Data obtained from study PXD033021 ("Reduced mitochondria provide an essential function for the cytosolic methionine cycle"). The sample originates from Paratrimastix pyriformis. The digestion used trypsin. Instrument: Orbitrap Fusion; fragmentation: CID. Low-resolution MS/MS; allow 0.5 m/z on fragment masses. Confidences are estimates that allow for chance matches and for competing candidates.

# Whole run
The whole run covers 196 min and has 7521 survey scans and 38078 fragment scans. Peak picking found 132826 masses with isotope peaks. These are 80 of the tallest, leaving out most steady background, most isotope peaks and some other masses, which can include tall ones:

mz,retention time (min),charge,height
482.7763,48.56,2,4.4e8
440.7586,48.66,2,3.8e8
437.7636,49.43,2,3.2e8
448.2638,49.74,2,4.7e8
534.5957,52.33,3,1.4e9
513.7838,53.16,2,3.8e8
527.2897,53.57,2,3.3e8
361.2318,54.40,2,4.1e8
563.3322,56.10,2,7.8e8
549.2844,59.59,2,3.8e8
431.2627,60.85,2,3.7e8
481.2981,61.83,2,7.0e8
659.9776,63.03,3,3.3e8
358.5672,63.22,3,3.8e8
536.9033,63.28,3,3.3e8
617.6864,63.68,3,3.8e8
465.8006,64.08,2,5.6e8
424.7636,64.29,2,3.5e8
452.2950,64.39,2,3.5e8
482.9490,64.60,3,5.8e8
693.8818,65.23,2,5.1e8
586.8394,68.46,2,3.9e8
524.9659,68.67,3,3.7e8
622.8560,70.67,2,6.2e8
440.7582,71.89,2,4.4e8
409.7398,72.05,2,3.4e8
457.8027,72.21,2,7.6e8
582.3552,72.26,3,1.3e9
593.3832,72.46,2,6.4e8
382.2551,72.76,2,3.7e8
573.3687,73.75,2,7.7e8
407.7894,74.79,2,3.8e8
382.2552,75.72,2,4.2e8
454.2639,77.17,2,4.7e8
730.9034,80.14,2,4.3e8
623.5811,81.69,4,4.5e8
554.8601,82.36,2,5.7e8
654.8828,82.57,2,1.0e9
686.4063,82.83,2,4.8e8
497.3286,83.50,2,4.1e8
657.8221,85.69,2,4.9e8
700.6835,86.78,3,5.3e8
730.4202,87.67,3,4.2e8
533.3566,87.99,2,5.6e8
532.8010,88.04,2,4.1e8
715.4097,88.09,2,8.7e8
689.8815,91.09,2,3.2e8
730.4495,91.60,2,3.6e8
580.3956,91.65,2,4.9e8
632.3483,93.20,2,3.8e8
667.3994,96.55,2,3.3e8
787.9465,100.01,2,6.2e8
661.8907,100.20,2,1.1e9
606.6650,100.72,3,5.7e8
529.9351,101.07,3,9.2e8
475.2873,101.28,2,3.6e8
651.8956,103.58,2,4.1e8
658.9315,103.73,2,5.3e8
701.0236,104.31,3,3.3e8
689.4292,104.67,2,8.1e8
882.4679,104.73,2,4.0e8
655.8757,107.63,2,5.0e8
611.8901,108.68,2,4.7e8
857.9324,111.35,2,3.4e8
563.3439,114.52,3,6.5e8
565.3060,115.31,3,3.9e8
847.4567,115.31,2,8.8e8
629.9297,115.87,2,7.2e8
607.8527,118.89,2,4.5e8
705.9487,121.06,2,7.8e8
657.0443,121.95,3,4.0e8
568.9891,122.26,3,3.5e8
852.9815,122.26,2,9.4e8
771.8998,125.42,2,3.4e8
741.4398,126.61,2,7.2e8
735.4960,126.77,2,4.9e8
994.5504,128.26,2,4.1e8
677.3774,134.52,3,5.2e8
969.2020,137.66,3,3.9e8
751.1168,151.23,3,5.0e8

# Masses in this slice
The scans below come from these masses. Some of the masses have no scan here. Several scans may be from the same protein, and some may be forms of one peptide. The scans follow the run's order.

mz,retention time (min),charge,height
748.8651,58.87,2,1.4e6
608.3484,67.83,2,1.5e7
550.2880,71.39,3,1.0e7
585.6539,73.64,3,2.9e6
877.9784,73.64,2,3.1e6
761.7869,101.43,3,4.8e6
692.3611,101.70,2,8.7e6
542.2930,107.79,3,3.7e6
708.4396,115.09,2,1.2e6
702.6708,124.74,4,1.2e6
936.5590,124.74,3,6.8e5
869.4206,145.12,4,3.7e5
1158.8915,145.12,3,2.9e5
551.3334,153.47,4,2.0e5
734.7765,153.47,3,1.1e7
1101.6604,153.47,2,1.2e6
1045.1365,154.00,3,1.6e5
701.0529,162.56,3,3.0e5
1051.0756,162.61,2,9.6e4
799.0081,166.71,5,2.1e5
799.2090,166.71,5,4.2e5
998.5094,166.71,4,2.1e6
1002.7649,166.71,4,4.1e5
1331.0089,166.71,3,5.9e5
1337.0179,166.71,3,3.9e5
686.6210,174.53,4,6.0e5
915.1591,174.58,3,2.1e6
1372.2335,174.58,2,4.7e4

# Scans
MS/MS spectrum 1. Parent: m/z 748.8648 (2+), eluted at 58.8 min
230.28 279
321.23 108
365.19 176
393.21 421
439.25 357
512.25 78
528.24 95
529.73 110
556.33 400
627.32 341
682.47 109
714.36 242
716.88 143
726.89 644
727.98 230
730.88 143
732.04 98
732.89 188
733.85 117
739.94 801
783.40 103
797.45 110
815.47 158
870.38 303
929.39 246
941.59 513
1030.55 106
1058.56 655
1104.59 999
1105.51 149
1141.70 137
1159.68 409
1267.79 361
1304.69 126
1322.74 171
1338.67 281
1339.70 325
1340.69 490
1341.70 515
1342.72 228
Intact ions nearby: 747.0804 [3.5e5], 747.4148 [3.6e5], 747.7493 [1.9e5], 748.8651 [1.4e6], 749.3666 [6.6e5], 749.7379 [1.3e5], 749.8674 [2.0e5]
Proposed peptide: (tmt)-YYASTNETYR
Assignment confidence: secure
Fragment assignments: 321.23: y2-NH3, 365.19: a1, 393.21: b1, 439.25: y3, 528.24: a2, 556.33: b2, 627.32: b3, 682.47: y5, 714.36: b4, 739.94: prec-H2O++, 783.40: y6, 797.45: b5-H2O, 815.47: b5, 870.38: y7, 929.39: b6, 941.59: y8, 1030.55: a7, 1058.56: b7, 1104.59: y9, 1105.51: y9 13C, 1141.70: b8-H2O, 1159.68: b8, 1304.69: b9-H2O, 1322.74: b9

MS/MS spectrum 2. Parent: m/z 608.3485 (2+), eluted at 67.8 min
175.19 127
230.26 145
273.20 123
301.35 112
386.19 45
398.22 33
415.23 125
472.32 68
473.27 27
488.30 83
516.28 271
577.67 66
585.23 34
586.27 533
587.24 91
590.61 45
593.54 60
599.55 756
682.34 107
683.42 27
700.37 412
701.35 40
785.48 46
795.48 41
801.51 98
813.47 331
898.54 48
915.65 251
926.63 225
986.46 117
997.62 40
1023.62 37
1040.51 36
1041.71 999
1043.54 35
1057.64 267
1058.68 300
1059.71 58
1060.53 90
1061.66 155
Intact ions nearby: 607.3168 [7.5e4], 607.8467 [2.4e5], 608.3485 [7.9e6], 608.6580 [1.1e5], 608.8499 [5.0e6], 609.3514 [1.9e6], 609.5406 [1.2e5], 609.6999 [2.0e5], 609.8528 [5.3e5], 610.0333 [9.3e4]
Proposed peptide: (tmt)-ANTPSLIDR
Assignment confidence: secure
Fragment assignments: 175.19: y1, 273.20: a1, 301.35: b1, 386.19: y3-NH3, 398.22: b2-NH3, 415.23: b2, 488.30: a3, 516.28: b3 or y4, 599.55: prec-H2O++, 682.34: b5-H2O or y6-H2O, 700.37: y6 or b5, 785.48: a6, 795.48: b6-H2O, 801.51: y7, 813.47: b6, 915.65: y8, 926.63: b7, 1023.62: b8-H2O, 1041.71: b8

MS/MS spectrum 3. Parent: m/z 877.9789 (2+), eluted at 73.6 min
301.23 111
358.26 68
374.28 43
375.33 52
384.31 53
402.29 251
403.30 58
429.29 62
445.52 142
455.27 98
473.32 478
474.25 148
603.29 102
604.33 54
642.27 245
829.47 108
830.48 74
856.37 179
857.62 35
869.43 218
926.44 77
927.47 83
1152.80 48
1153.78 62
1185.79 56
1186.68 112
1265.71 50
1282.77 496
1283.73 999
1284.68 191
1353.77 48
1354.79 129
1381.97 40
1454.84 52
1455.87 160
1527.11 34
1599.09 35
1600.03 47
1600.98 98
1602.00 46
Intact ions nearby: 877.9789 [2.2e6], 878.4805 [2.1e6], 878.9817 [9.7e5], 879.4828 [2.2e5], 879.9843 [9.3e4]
Proposed peptide: (tmt)-ATAPPTSAPEVETVR
Assignment confidence: secure
Fragment assignments: 301.23: b1, 358.26: y3-NH3, 374.28: a2, 375.33: y3, 384.31: b2-H2O, 402.29: b2, 403.30: b2 13C, 455.27: b3-H2O, 473.32: b3, 474.25: b3 13C, 603.29: y5, 604.33: y5 13C, 642.27: y12++, 829.47: y7, 830.48: y7 13C, 926.44: b8, 1152.80: b10, 1185.79: y11, 1265.71: y12-NH3, 1282.77: y12, 1353.77: y13, 1454.84: y14

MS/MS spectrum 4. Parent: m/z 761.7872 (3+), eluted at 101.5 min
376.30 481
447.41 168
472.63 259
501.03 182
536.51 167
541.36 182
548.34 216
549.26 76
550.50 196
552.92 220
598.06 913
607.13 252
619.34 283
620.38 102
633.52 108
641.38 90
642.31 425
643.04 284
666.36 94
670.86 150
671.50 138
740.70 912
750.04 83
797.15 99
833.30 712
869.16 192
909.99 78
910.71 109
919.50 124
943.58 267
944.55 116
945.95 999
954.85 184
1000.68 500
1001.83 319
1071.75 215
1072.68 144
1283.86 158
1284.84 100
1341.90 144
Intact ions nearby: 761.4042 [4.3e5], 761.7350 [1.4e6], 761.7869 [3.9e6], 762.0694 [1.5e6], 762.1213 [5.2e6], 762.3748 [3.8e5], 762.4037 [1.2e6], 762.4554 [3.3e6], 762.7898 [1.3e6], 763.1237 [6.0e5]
Proposed peptide: (tmt)-AQIVTAQGTLAGPQVATAK(tmt)
Assignment confidence: secure
Fragment assignments: 376.30: y1, 447.41: y2, 472.63: y7++, 501.03: y8++, 536.51: y9++, 541.36: b9-H2O++, 548.34: y3, 549.26: y3 13C, 550.50: b9++, 598.06: b10-H2O++, 607.13: b10++, 619.34: y4, 620.38: y4 13C, 633.52: b11-H2O++, 641.38: b4, 642.31: b11++, 670.86: b12++, 833.30: b15++, 909.99: b17-H2O++, 943.58: y7, 944.55: y7 13C, 945.95: b18-H2O++, 954.85: b18++, 1000.68: y8, 1001.83: y8 13C, 1071.75: y9, 1072.68: y9 13C, 1283.86: b11, 1284.84: b11 13C

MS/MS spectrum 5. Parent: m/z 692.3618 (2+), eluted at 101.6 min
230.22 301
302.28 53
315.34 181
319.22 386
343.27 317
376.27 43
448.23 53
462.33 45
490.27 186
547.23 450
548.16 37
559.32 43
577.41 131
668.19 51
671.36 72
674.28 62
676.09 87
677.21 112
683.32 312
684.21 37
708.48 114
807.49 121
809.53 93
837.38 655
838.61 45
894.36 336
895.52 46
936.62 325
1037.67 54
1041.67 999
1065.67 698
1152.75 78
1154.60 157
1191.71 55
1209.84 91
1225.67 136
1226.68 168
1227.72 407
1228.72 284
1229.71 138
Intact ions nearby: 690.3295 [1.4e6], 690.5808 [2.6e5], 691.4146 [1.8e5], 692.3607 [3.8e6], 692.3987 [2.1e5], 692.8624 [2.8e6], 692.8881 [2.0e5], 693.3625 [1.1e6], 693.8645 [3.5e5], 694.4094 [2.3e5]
Proposed peptide: (tmt)-IFSMEVESGR
Assignment confidence: secure
Fragment assignments: 302.28: y3-NH3, 315.34: a1, 319.22: y3, 343.27: b1, 448.23: y4, 462.33: a2, 490.27: b2, 547.23: y5, 548.16: y5 13C, 559.32: b3-H2O, 577.41: b3, 676.09: y6, 683.32: prec-H2O++, 708.48: b4, 807.49: y7, 809.53: a5, 837.38: b5, 894.36: y8, 895.52: y8 13C, 936.62: b6, 1037.67: a7, 1041.67: y9, 1065.67: b7, 1152.75: b8, 1191.71: b9-H2O, 1209.84: b9

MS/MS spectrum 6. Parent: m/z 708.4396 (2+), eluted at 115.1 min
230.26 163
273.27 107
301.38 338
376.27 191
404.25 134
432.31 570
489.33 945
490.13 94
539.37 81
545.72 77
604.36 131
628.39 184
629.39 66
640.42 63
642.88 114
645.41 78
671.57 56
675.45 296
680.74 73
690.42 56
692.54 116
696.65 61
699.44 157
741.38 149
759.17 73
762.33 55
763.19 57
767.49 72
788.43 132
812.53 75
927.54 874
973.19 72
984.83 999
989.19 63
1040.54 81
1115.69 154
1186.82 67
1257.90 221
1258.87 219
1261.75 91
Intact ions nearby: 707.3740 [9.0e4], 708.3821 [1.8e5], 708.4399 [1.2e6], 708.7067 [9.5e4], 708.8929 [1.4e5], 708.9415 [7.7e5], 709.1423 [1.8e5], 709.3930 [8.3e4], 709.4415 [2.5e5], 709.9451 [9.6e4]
Proposed peptide: (tmt)-AMPVIADLK(tmt)
Assignment confidence: secure
Fragment assignments: 273.27: a1, 301.38: b1, 376.27: y1, 404.25: a2, 432.31: b2, 489.33: y2, 604.36: y3, 628.39: b4, 629.39: b4 13C, 675.45: y4, 699.44: prec-H2O++, 741.38: b5, 788.43: y5, 812.53: b6, 927.54: b7, 984.83: y7, 1040.54: b8, 1115.69: y8

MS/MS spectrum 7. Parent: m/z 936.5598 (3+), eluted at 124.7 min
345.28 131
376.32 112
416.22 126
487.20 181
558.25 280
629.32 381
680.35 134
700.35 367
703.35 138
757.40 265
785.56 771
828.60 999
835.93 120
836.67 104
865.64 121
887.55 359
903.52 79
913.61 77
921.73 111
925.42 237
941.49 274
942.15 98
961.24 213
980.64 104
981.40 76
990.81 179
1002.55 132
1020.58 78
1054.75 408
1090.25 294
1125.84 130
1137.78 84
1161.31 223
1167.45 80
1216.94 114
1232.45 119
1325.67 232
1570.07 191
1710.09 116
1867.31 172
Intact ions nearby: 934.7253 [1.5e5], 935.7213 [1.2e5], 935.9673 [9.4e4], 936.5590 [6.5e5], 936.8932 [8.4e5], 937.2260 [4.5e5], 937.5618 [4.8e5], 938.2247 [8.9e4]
Proposed peptide: (tmt)-DAAAAAGAIPVTPIK(tmt)DAINNVK(tmt)
Assignment confidence: secure
Fragment assignments: 345.28: b1, 376.32: y1, 416.22: b2, 487.20: b3, 558.25: b4, 629.32: b5, 680.35: y8++, 700.35: b6, 703.35: y4, 757.40: b7, 785.56: y10++, 828.60: b8, 835.93: y11++, 887.55: y6, 903.52: b15++, 913.61: a9, 941.49: b9, 961.24: b16++, 990.81: y14++, 1002.55: y7, 1020.58: b10-H2O, 1054.75: y16++, 1090.25: y17++, 1125.84: y18++, 1137.78: b11, 1161.31: y19++, 1167.45: b20++, 1216.94: b21++, 1232.45: y21++, 1570.07: y10

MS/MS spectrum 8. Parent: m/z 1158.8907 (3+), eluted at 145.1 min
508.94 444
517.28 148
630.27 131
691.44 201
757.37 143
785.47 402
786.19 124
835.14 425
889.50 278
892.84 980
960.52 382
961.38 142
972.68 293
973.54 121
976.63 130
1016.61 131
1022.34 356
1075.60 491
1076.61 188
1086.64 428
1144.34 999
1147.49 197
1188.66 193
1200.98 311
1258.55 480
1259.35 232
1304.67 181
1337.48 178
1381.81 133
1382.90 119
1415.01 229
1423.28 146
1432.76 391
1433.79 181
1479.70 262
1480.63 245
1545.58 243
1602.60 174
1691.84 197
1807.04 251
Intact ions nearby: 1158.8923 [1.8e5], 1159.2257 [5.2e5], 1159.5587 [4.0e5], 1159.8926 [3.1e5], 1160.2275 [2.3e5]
Proposed peptide: (tmt)-K(tmt)QWDSMFMGVDC(cam)VEDIDASTAIMNPR
Assignment confidence: secure
Fragment assignments: 508.94: b4++, 517.28: y4, 630.27: y5, 691.44: b7++, 757.37: y14-H2O++ or b8++, 785.47: b9++ or y7-NH3, 835.14: b10++, 889.50: y8, 892.84: b11++, 960.52: y9, 961.38: y9 13C, 972.68: b12++, 1016.61: b4, 1022.34: b13++, 1075.60: y10, 1076.61: y10 13C, 1086.64: b14++, 1144.34: b15++, 1188.66: y11, 1200.98: b16++, 1258.55: b17++, 1337.48: b19++, 1381.81: b7, 1382.90: b7 13C, 1423.28: b21++, 1432.76: y13, 1433.79: y13 13C, 1479.70: b22++, 1545.58: b23++, 1602.60: b24++, 1691.84: y15

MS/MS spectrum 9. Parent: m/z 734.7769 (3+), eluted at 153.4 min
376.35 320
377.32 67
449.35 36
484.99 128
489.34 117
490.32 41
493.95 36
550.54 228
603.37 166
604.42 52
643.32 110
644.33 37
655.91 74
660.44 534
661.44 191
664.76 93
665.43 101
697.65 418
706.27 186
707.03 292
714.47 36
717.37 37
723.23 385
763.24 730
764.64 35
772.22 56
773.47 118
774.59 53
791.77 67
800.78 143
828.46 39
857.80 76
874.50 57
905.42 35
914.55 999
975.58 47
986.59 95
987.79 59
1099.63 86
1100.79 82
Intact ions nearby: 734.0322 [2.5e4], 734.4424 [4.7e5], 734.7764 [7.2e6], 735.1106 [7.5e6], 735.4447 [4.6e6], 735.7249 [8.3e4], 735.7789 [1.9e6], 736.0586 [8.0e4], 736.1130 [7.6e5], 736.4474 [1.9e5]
Proposed peptide: (tmt)-LTLGDVSAIQTTLGNLK(tmt)
Assignment confidence: secure
Fragment assignments: 376.35: y1, 377.32: y1 13C, 484.99: b8-H2O++, 489.34: y2, 490.32: y2 13C, 493.95: b8++, 550.54: b9++, 603.37: y3, 604.42: y3 13C, 643.32: y4-NH3, 655.91: b11-H2O++, 660.44: y4, 661.44: y4 13C, 664.76: b11++, 763.24: b13-H2O++, 773.47: y5, 774.59: y5 13C, 800.78: b14++, 828.46: b6, 874.50: y6, 975.58: y7, 986.59: b8, 1099.63: b9

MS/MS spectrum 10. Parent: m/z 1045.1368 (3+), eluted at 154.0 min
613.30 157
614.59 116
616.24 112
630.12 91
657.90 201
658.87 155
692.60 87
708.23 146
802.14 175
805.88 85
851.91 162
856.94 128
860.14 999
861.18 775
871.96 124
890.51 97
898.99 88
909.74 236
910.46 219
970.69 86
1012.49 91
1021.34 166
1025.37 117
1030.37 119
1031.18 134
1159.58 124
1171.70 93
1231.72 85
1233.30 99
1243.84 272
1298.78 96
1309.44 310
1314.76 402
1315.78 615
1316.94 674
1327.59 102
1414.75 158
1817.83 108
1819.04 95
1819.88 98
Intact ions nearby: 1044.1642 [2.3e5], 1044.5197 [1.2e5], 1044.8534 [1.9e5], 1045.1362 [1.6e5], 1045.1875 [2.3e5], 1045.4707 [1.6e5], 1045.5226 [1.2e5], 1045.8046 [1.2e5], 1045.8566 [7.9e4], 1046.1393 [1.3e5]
Proposed peptide: (tmt)-QWDSM(ox)FMGVDC(cam)VEDIDASTAIMNPR
Assignment confidence: outside chance
Not ruled out: (tmt)-QWDSMFM(ox)GVDC(cam)VEDIDASTAIMNPR, outside chance
Fragment assignments (top candidate): 613.30: y5-NH3, 630.12: y5, 802.14: y7 or b11++, 1012.49: a6, 1030.37: b15++, 1171.70: b7 or y11-NH3, 1309.44: b21++, 1327.59: b9, 1414.75: y13-H2O or a10

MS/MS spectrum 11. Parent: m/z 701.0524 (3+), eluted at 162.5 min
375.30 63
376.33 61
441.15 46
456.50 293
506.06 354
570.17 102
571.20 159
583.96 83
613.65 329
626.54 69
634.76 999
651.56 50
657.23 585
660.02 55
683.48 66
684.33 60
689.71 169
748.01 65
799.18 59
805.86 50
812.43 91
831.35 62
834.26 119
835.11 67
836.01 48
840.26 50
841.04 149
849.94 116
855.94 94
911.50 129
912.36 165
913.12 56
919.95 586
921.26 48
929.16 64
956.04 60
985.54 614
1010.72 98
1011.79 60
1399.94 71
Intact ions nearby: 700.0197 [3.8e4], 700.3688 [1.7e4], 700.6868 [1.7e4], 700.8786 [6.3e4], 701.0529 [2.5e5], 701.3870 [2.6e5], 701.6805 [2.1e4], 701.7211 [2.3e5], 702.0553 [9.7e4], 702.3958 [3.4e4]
Proposed peptide: (tmt)-VAIIGEVVQEMPTTSAIN
Assignment confidence: probable
Fragment assignments: 456.50: b7++, 506.06: b8++, 570.17: b9++, 626.54: b4, 634.76: b10++, 683.48: b5, 799.18: b13++, 812.43: b6, 834.26: y8, 835.11: y8 13C, 849.94: b14++, 911.50: b7, 919.95: b16-H2O++, 985.54: b17++, 1010.72: b8, 1011.79: b8 13C

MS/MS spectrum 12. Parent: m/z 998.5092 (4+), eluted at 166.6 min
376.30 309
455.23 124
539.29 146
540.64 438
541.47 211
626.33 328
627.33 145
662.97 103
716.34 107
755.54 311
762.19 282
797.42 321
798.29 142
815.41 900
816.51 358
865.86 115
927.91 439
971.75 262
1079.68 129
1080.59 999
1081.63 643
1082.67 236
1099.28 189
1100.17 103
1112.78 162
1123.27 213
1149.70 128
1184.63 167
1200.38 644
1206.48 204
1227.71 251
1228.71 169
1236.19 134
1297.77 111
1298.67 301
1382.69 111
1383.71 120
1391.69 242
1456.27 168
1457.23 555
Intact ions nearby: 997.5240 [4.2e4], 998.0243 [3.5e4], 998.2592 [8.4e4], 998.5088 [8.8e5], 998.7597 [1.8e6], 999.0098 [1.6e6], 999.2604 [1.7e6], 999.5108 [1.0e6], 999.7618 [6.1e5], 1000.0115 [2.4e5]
Proposed peptide: (tmt)-AQADTVPSLDPVVASC(cam)DQLVANIDAMPDLESYK(tmt)
Assignment confidence: probable
Fragment assignments: 376.30: y1, 539.29: y2, 626.33: y3, 627.33: y3 13C, 662.97: b11++, 716.34: b5, 755.54: y4, 797.42: b6-H2O or b14++, 815.41: b6, 816.51: b6 13C, 1080.59: y7, 1081.63: y7 13C, 1099.28: b19++, 1227.71: b10, 1228.71: b10 13C, 1297.77: b23++, 1382.69: y23++, 1456.27: b26++

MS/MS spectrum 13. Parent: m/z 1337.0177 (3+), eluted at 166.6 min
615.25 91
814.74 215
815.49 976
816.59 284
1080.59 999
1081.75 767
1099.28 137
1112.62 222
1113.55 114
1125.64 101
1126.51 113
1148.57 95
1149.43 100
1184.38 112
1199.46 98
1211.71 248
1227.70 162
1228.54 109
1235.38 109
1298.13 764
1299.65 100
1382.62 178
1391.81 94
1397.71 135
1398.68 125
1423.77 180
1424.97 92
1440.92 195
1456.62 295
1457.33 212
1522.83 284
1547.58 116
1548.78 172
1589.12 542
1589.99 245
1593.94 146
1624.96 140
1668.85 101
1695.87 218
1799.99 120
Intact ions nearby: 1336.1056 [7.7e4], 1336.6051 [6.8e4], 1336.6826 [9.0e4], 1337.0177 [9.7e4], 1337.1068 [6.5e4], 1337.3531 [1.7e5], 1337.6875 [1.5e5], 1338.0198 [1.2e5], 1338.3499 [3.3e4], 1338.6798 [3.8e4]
Proposed peptide: (tmt)-AQADTVPSLDPVVASC(cam)DQLVANIDAM(ox)PDLESYK(tmt) isolated at M+2
Assignment confidence: favoured
Not ruled out: (tmt)-AQADTVPSLDPVVASC(cam)DQLVAN(deam)IDAM(ox)PDLESYK(tmt) isolated at M+1, outside chance
Fragment assignments (top candidate): 615.25: b4, 815.49: b6, 816.59: b6 13C, 1080.59: y7, 1081.75: y7 13C, 1099.28: b19++, 1112.62: b9, 1113.55: b9 13C, 1148.57: b20++, 1184.38: b21++, 1227.70: b10 or y8, 1298.13: b23++, 1423.77: b12, 1424.97: b12 13C, 1522.83: b13, 1593.94: b14

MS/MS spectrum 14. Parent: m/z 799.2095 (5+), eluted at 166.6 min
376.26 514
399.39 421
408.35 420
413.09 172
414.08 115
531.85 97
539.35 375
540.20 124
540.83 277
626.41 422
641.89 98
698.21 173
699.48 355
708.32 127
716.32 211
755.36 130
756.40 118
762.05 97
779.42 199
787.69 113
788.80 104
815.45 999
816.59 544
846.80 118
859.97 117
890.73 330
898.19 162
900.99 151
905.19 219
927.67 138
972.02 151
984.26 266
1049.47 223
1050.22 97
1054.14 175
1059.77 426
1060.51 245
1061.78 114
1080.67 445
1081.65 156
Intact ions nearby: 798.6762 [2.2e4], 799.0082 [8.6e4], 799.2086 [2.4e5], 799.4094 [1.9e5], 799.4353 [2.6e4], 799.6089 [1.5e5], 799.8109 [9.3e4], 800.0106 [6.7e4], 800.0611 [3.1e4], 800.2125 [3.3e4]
Proposed peptide: (tmt)-AQADTVPSLDPVVASC(cam)DQLVANIDAMPDLESYK(tmt) isolated at M+1
Assignment confidence: probable
Fragment assignments: 376.26: y1, 408.35: b6++, 539.35: y2, 540.20: y2 13C, 540.83: y7++, 626.41: y3, 641.89: y9++, 699.48: y10++, 716.32: b5, 755.36: y4, 762.05: b13++, 815.45: b6, 816.59: b6 13C, 898.19: y14++, 1080.67: y7, 1081.65: y7 13C

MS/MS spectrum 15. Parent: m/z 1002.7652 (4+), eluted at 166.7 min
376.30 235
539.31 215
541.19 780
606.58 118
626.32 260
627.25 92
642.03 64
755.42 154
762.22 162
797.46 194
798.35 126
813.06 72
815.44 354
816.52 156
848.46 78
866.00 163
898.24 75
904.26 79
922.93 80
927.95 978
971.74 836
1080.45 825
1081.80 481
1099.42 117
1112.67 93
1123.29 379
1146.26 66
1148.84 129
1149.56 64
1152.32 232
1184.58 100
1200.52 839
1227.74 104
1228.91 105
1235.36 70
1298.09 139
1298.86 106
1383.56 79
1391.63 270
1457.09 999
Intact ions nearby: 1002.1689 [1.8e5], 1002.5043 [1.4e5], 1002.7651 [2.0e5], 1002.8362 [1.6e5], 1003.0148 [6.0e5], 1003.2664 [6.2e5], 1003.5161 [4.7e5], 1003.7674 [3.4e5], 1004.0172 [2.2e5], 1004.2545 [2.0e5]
Proposed peptide: (tmt)-AQADTVPSLDPVVASC(cam)DQLVANIDAM(ox)PDLESYK(tmt) isolated at M+1
Assignment confidence: favoured
Not ruled out: (tmt)-AQADTVPSLDPVVASC(cam)DQ(deam)LVANIDAM(ox)PDLESYK(tmt), outside chance; (tmt)-AQADTVPSLDPVVASC(cam)DQLVAN(deam)IDAM(ox)PDLESYK(tmt), outside chance
Fragment assignments (top candidate): 376.30: y1, 539.31: y2, 541.19: y7++, 626.32: y3, 627.25: y3 13C, 755.42: y4, 797.46: b6-H2O, 798.35: b6-H2O 13C, 815.44: b6, 816.52: b6 13C, 1080.45: y7, 1099.42: b19++, 1112.67: b9, 1148.84: b20++, 1184.58: b21++, 1227.74: y8 or b10, 1298.09: b23++

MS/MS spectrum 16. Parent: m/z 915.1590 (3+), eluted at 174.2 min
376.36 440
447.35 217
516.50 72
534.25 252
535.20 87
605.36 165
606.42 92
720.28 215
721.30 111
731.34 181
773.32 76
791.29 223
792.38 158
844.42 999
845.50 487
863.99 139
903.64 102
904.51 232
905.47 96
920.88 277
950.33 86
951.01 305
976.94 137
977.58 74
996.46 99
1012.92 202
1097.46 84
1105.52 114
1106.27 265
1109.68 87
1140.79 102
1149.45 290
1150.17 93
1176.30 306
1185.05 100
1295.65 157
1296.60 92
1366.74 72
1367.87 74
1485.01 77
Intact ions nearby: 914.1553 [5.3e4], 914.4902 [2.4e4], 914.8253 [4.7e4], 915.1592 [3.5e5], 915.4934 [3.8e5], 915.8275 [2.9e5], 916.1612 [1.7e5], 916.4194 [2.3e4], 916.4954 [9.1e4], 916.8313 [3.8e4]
Proposed peptide: (tmt)-DSIADLPPMSDLQNLLADASAK(tmt)
Assignment confidence: probable
Fragment assignments: 376.36: y1, 447.35: y2, 516.50: y3-H2O, 534.25: y3, 535.20: y3 13C, 605.36: y4, 720.28: y5, 721.30: y5 13C, 731.34: b5, 773.32: y6-H2O, 791.29: y6, 844.42: b6, 845.50: b6 13C, 863.99: b14++, 904.51: y7, 905.47: y7 13C, 920.88: b15++, 950.33: y16++, 976.94: b16++, 1012.92: b17++, 1105.52: b19++, 1149.45: b20++, 1185.05: b21++, 1485.01: b12

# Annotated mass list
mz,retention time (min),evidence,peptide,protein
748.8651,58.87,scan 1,(tmt)-YYASTNETYR,START domain-containing protein (A0ABQ8U3T0)
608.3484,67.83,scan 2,(tmt)-ANTPSLIDR,Uncharacterized protein (A0ABQ8UYV0)
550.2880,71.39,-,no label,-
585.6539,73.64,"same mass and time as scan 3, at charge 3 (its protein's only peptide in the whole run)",(tmt)-ATAPPTSAPEVETVR,LSM3 (A0ABQ8UWX9) (rests on one peptide)
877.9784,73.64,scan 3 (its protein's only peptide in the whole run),(tmt)-ATAPPTSAPEVETVR,LSM3 (A0ABQ8UWX9) (rests on one peptide)
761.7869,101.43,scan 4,(tmt)-AQIVTAQGTLAGPQVATAK(tmt),Uncharacterized protein (A0ABQ8UYV0)
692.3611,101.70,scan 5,(tmt)-IFSMEVESGR,START domain-containing protein (A0ABQ8U3T0)
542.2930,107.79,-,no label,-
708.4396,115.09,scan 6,(tmt)-AMPVIADLK(tmt),Uncharacterized protein (A0ABQ8UYV0)
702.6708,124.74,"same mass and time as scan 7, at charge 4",(tmt)-DAAAAAGAIPVTPIK(tmt)DAINNVK(tmt),Uncharacterized protein (A0ABQ8UYV0)
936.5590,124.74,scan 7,(tmt)-DAAAAAGAIPVTPIK(tmt)DAINNVK(tmt),Uncharacterized protein (A0ABQ8UYV0)
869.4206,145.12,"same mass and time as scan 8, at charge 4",(tmt)-K(tmt)QWDSMFMGVDC(cam)VEDIDASTAIMNPR,START domain-containing protein (A0ABQ8U3T0)
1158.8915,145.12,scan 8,(tmt)-K(tmt)QWDSMFMGVDC(cam)VEDIDASTAIMNPR,START domain-containing protein (A0ABQ8U3T0)
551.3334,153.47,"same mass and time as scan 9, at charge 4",(tmt)-LTLGDVSAIQTTLGNLK(tmt),Uncharacterized protein (A0ABQ8UYV0)
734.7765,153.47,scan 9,(tmt)-LTLGDVSAIQTTLGNLK(tmt),Uncharacterized protein (A0ABQ8UYV0)
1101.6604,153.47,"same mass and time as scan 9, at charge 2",(tmt)-LTLGDVSAIQTTLGNLK(tmt),Uncharacterized protein (A0ABQ8UYV0)
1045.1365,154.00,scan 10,(tmt)-QWDSM(ox)FMGVDC(cam)VEDIDASTAIMNPR (only a guess),"START domain-containing protein (A0ABQ8U3T0), if the peptide is right"
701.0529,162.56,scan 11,(tmt)-VAIIGEVVQEMPTTSAIN,Uncharacterized protein (A0ABQ8UYV0)
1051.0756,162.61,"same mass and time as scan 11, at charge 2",(tmt)-VAIIGEVVQEMPTTSAIN,Uncharacterized protein (A0ABQ8UYV0)
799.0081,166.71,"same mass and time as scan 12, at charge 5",(tmt)-AQADTVPSLDPVVASC(cam)DQLVANIDAMPDLESYK(tmt),Uncharacterized protein (A0ABQ8UYV0)
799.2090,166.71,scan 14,(tmt)-AQADTVPSLDPVVASC(cam)DQLVANIDAMPDLESYK(tmt) isolated at M+1,Uncharacterized protein (A0ABQ8UYV0)
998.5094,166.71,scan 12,(tmt)-AQADTVPSLDPVVASC(cam)DQLVANIDAMPDLESYK(tmt),Uncharacterized protein (A0ABQ8UYV0)
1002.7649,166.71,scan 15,(tmt)-AQADTVPSLDPVVASC(cam)DQLVANIDAM(ox)PDLESYK(tmt) isolated at M+1 (uncertain),Uncharacterized protein (A0ABQ8UYV0)
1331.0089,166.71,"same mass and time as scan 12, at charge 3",(tmt)-AQADTVPSLDPVVASC(cam)DQLVANIDAMPDLESYK(tmt),Uncharacterized protein (A0ABQ8UYV0)
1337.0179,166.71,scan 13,(tmt)-AQADTVPSLDPVVASC(cam)DQLVANIDAM(ox)PDLESYK(tmt) isolated at M+2 (uncertain),Uncharacterized protein (A0ABQ8UYV0)
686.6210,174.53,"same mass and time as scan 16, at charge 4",(tmt)-DSIADLPPMSDLQNLLADASAK(tmt),Uncharacterized protein (A0ABQ8UYV0)
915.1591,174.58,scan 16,(tmt)-DSIADLPPMSDLQNLLADASAK(tmt),Uncharacterized protein (A0ABQ8UYV0)
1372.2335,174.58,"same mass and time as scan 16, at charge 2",(tmt)-DSIADLPPMSDLQNLLADASAK(tmt),Uncharacterized protein (A0ABQ8UYV0)

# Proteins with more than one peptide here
- Scans 1, 5 and 8: 3 peptides of START domain-containing protein (PAPYR_13393, A0ABQ8U3T0). These scans cover residues 169-178 and 195-230 of its 311 residues. Scan 10 may belong here too.
- Scans 2, 4, 6, 7, 9, 11, 12, 13, 14, 15 and 16: 8 peptides of Uncharacterized protein (PAPYR_757, A0ABQ8UYV0). These scans cover residues 126-143, 154-162, 294-302, 644-660, 725-779, 827-848 and 880-898 of its 1411 residues.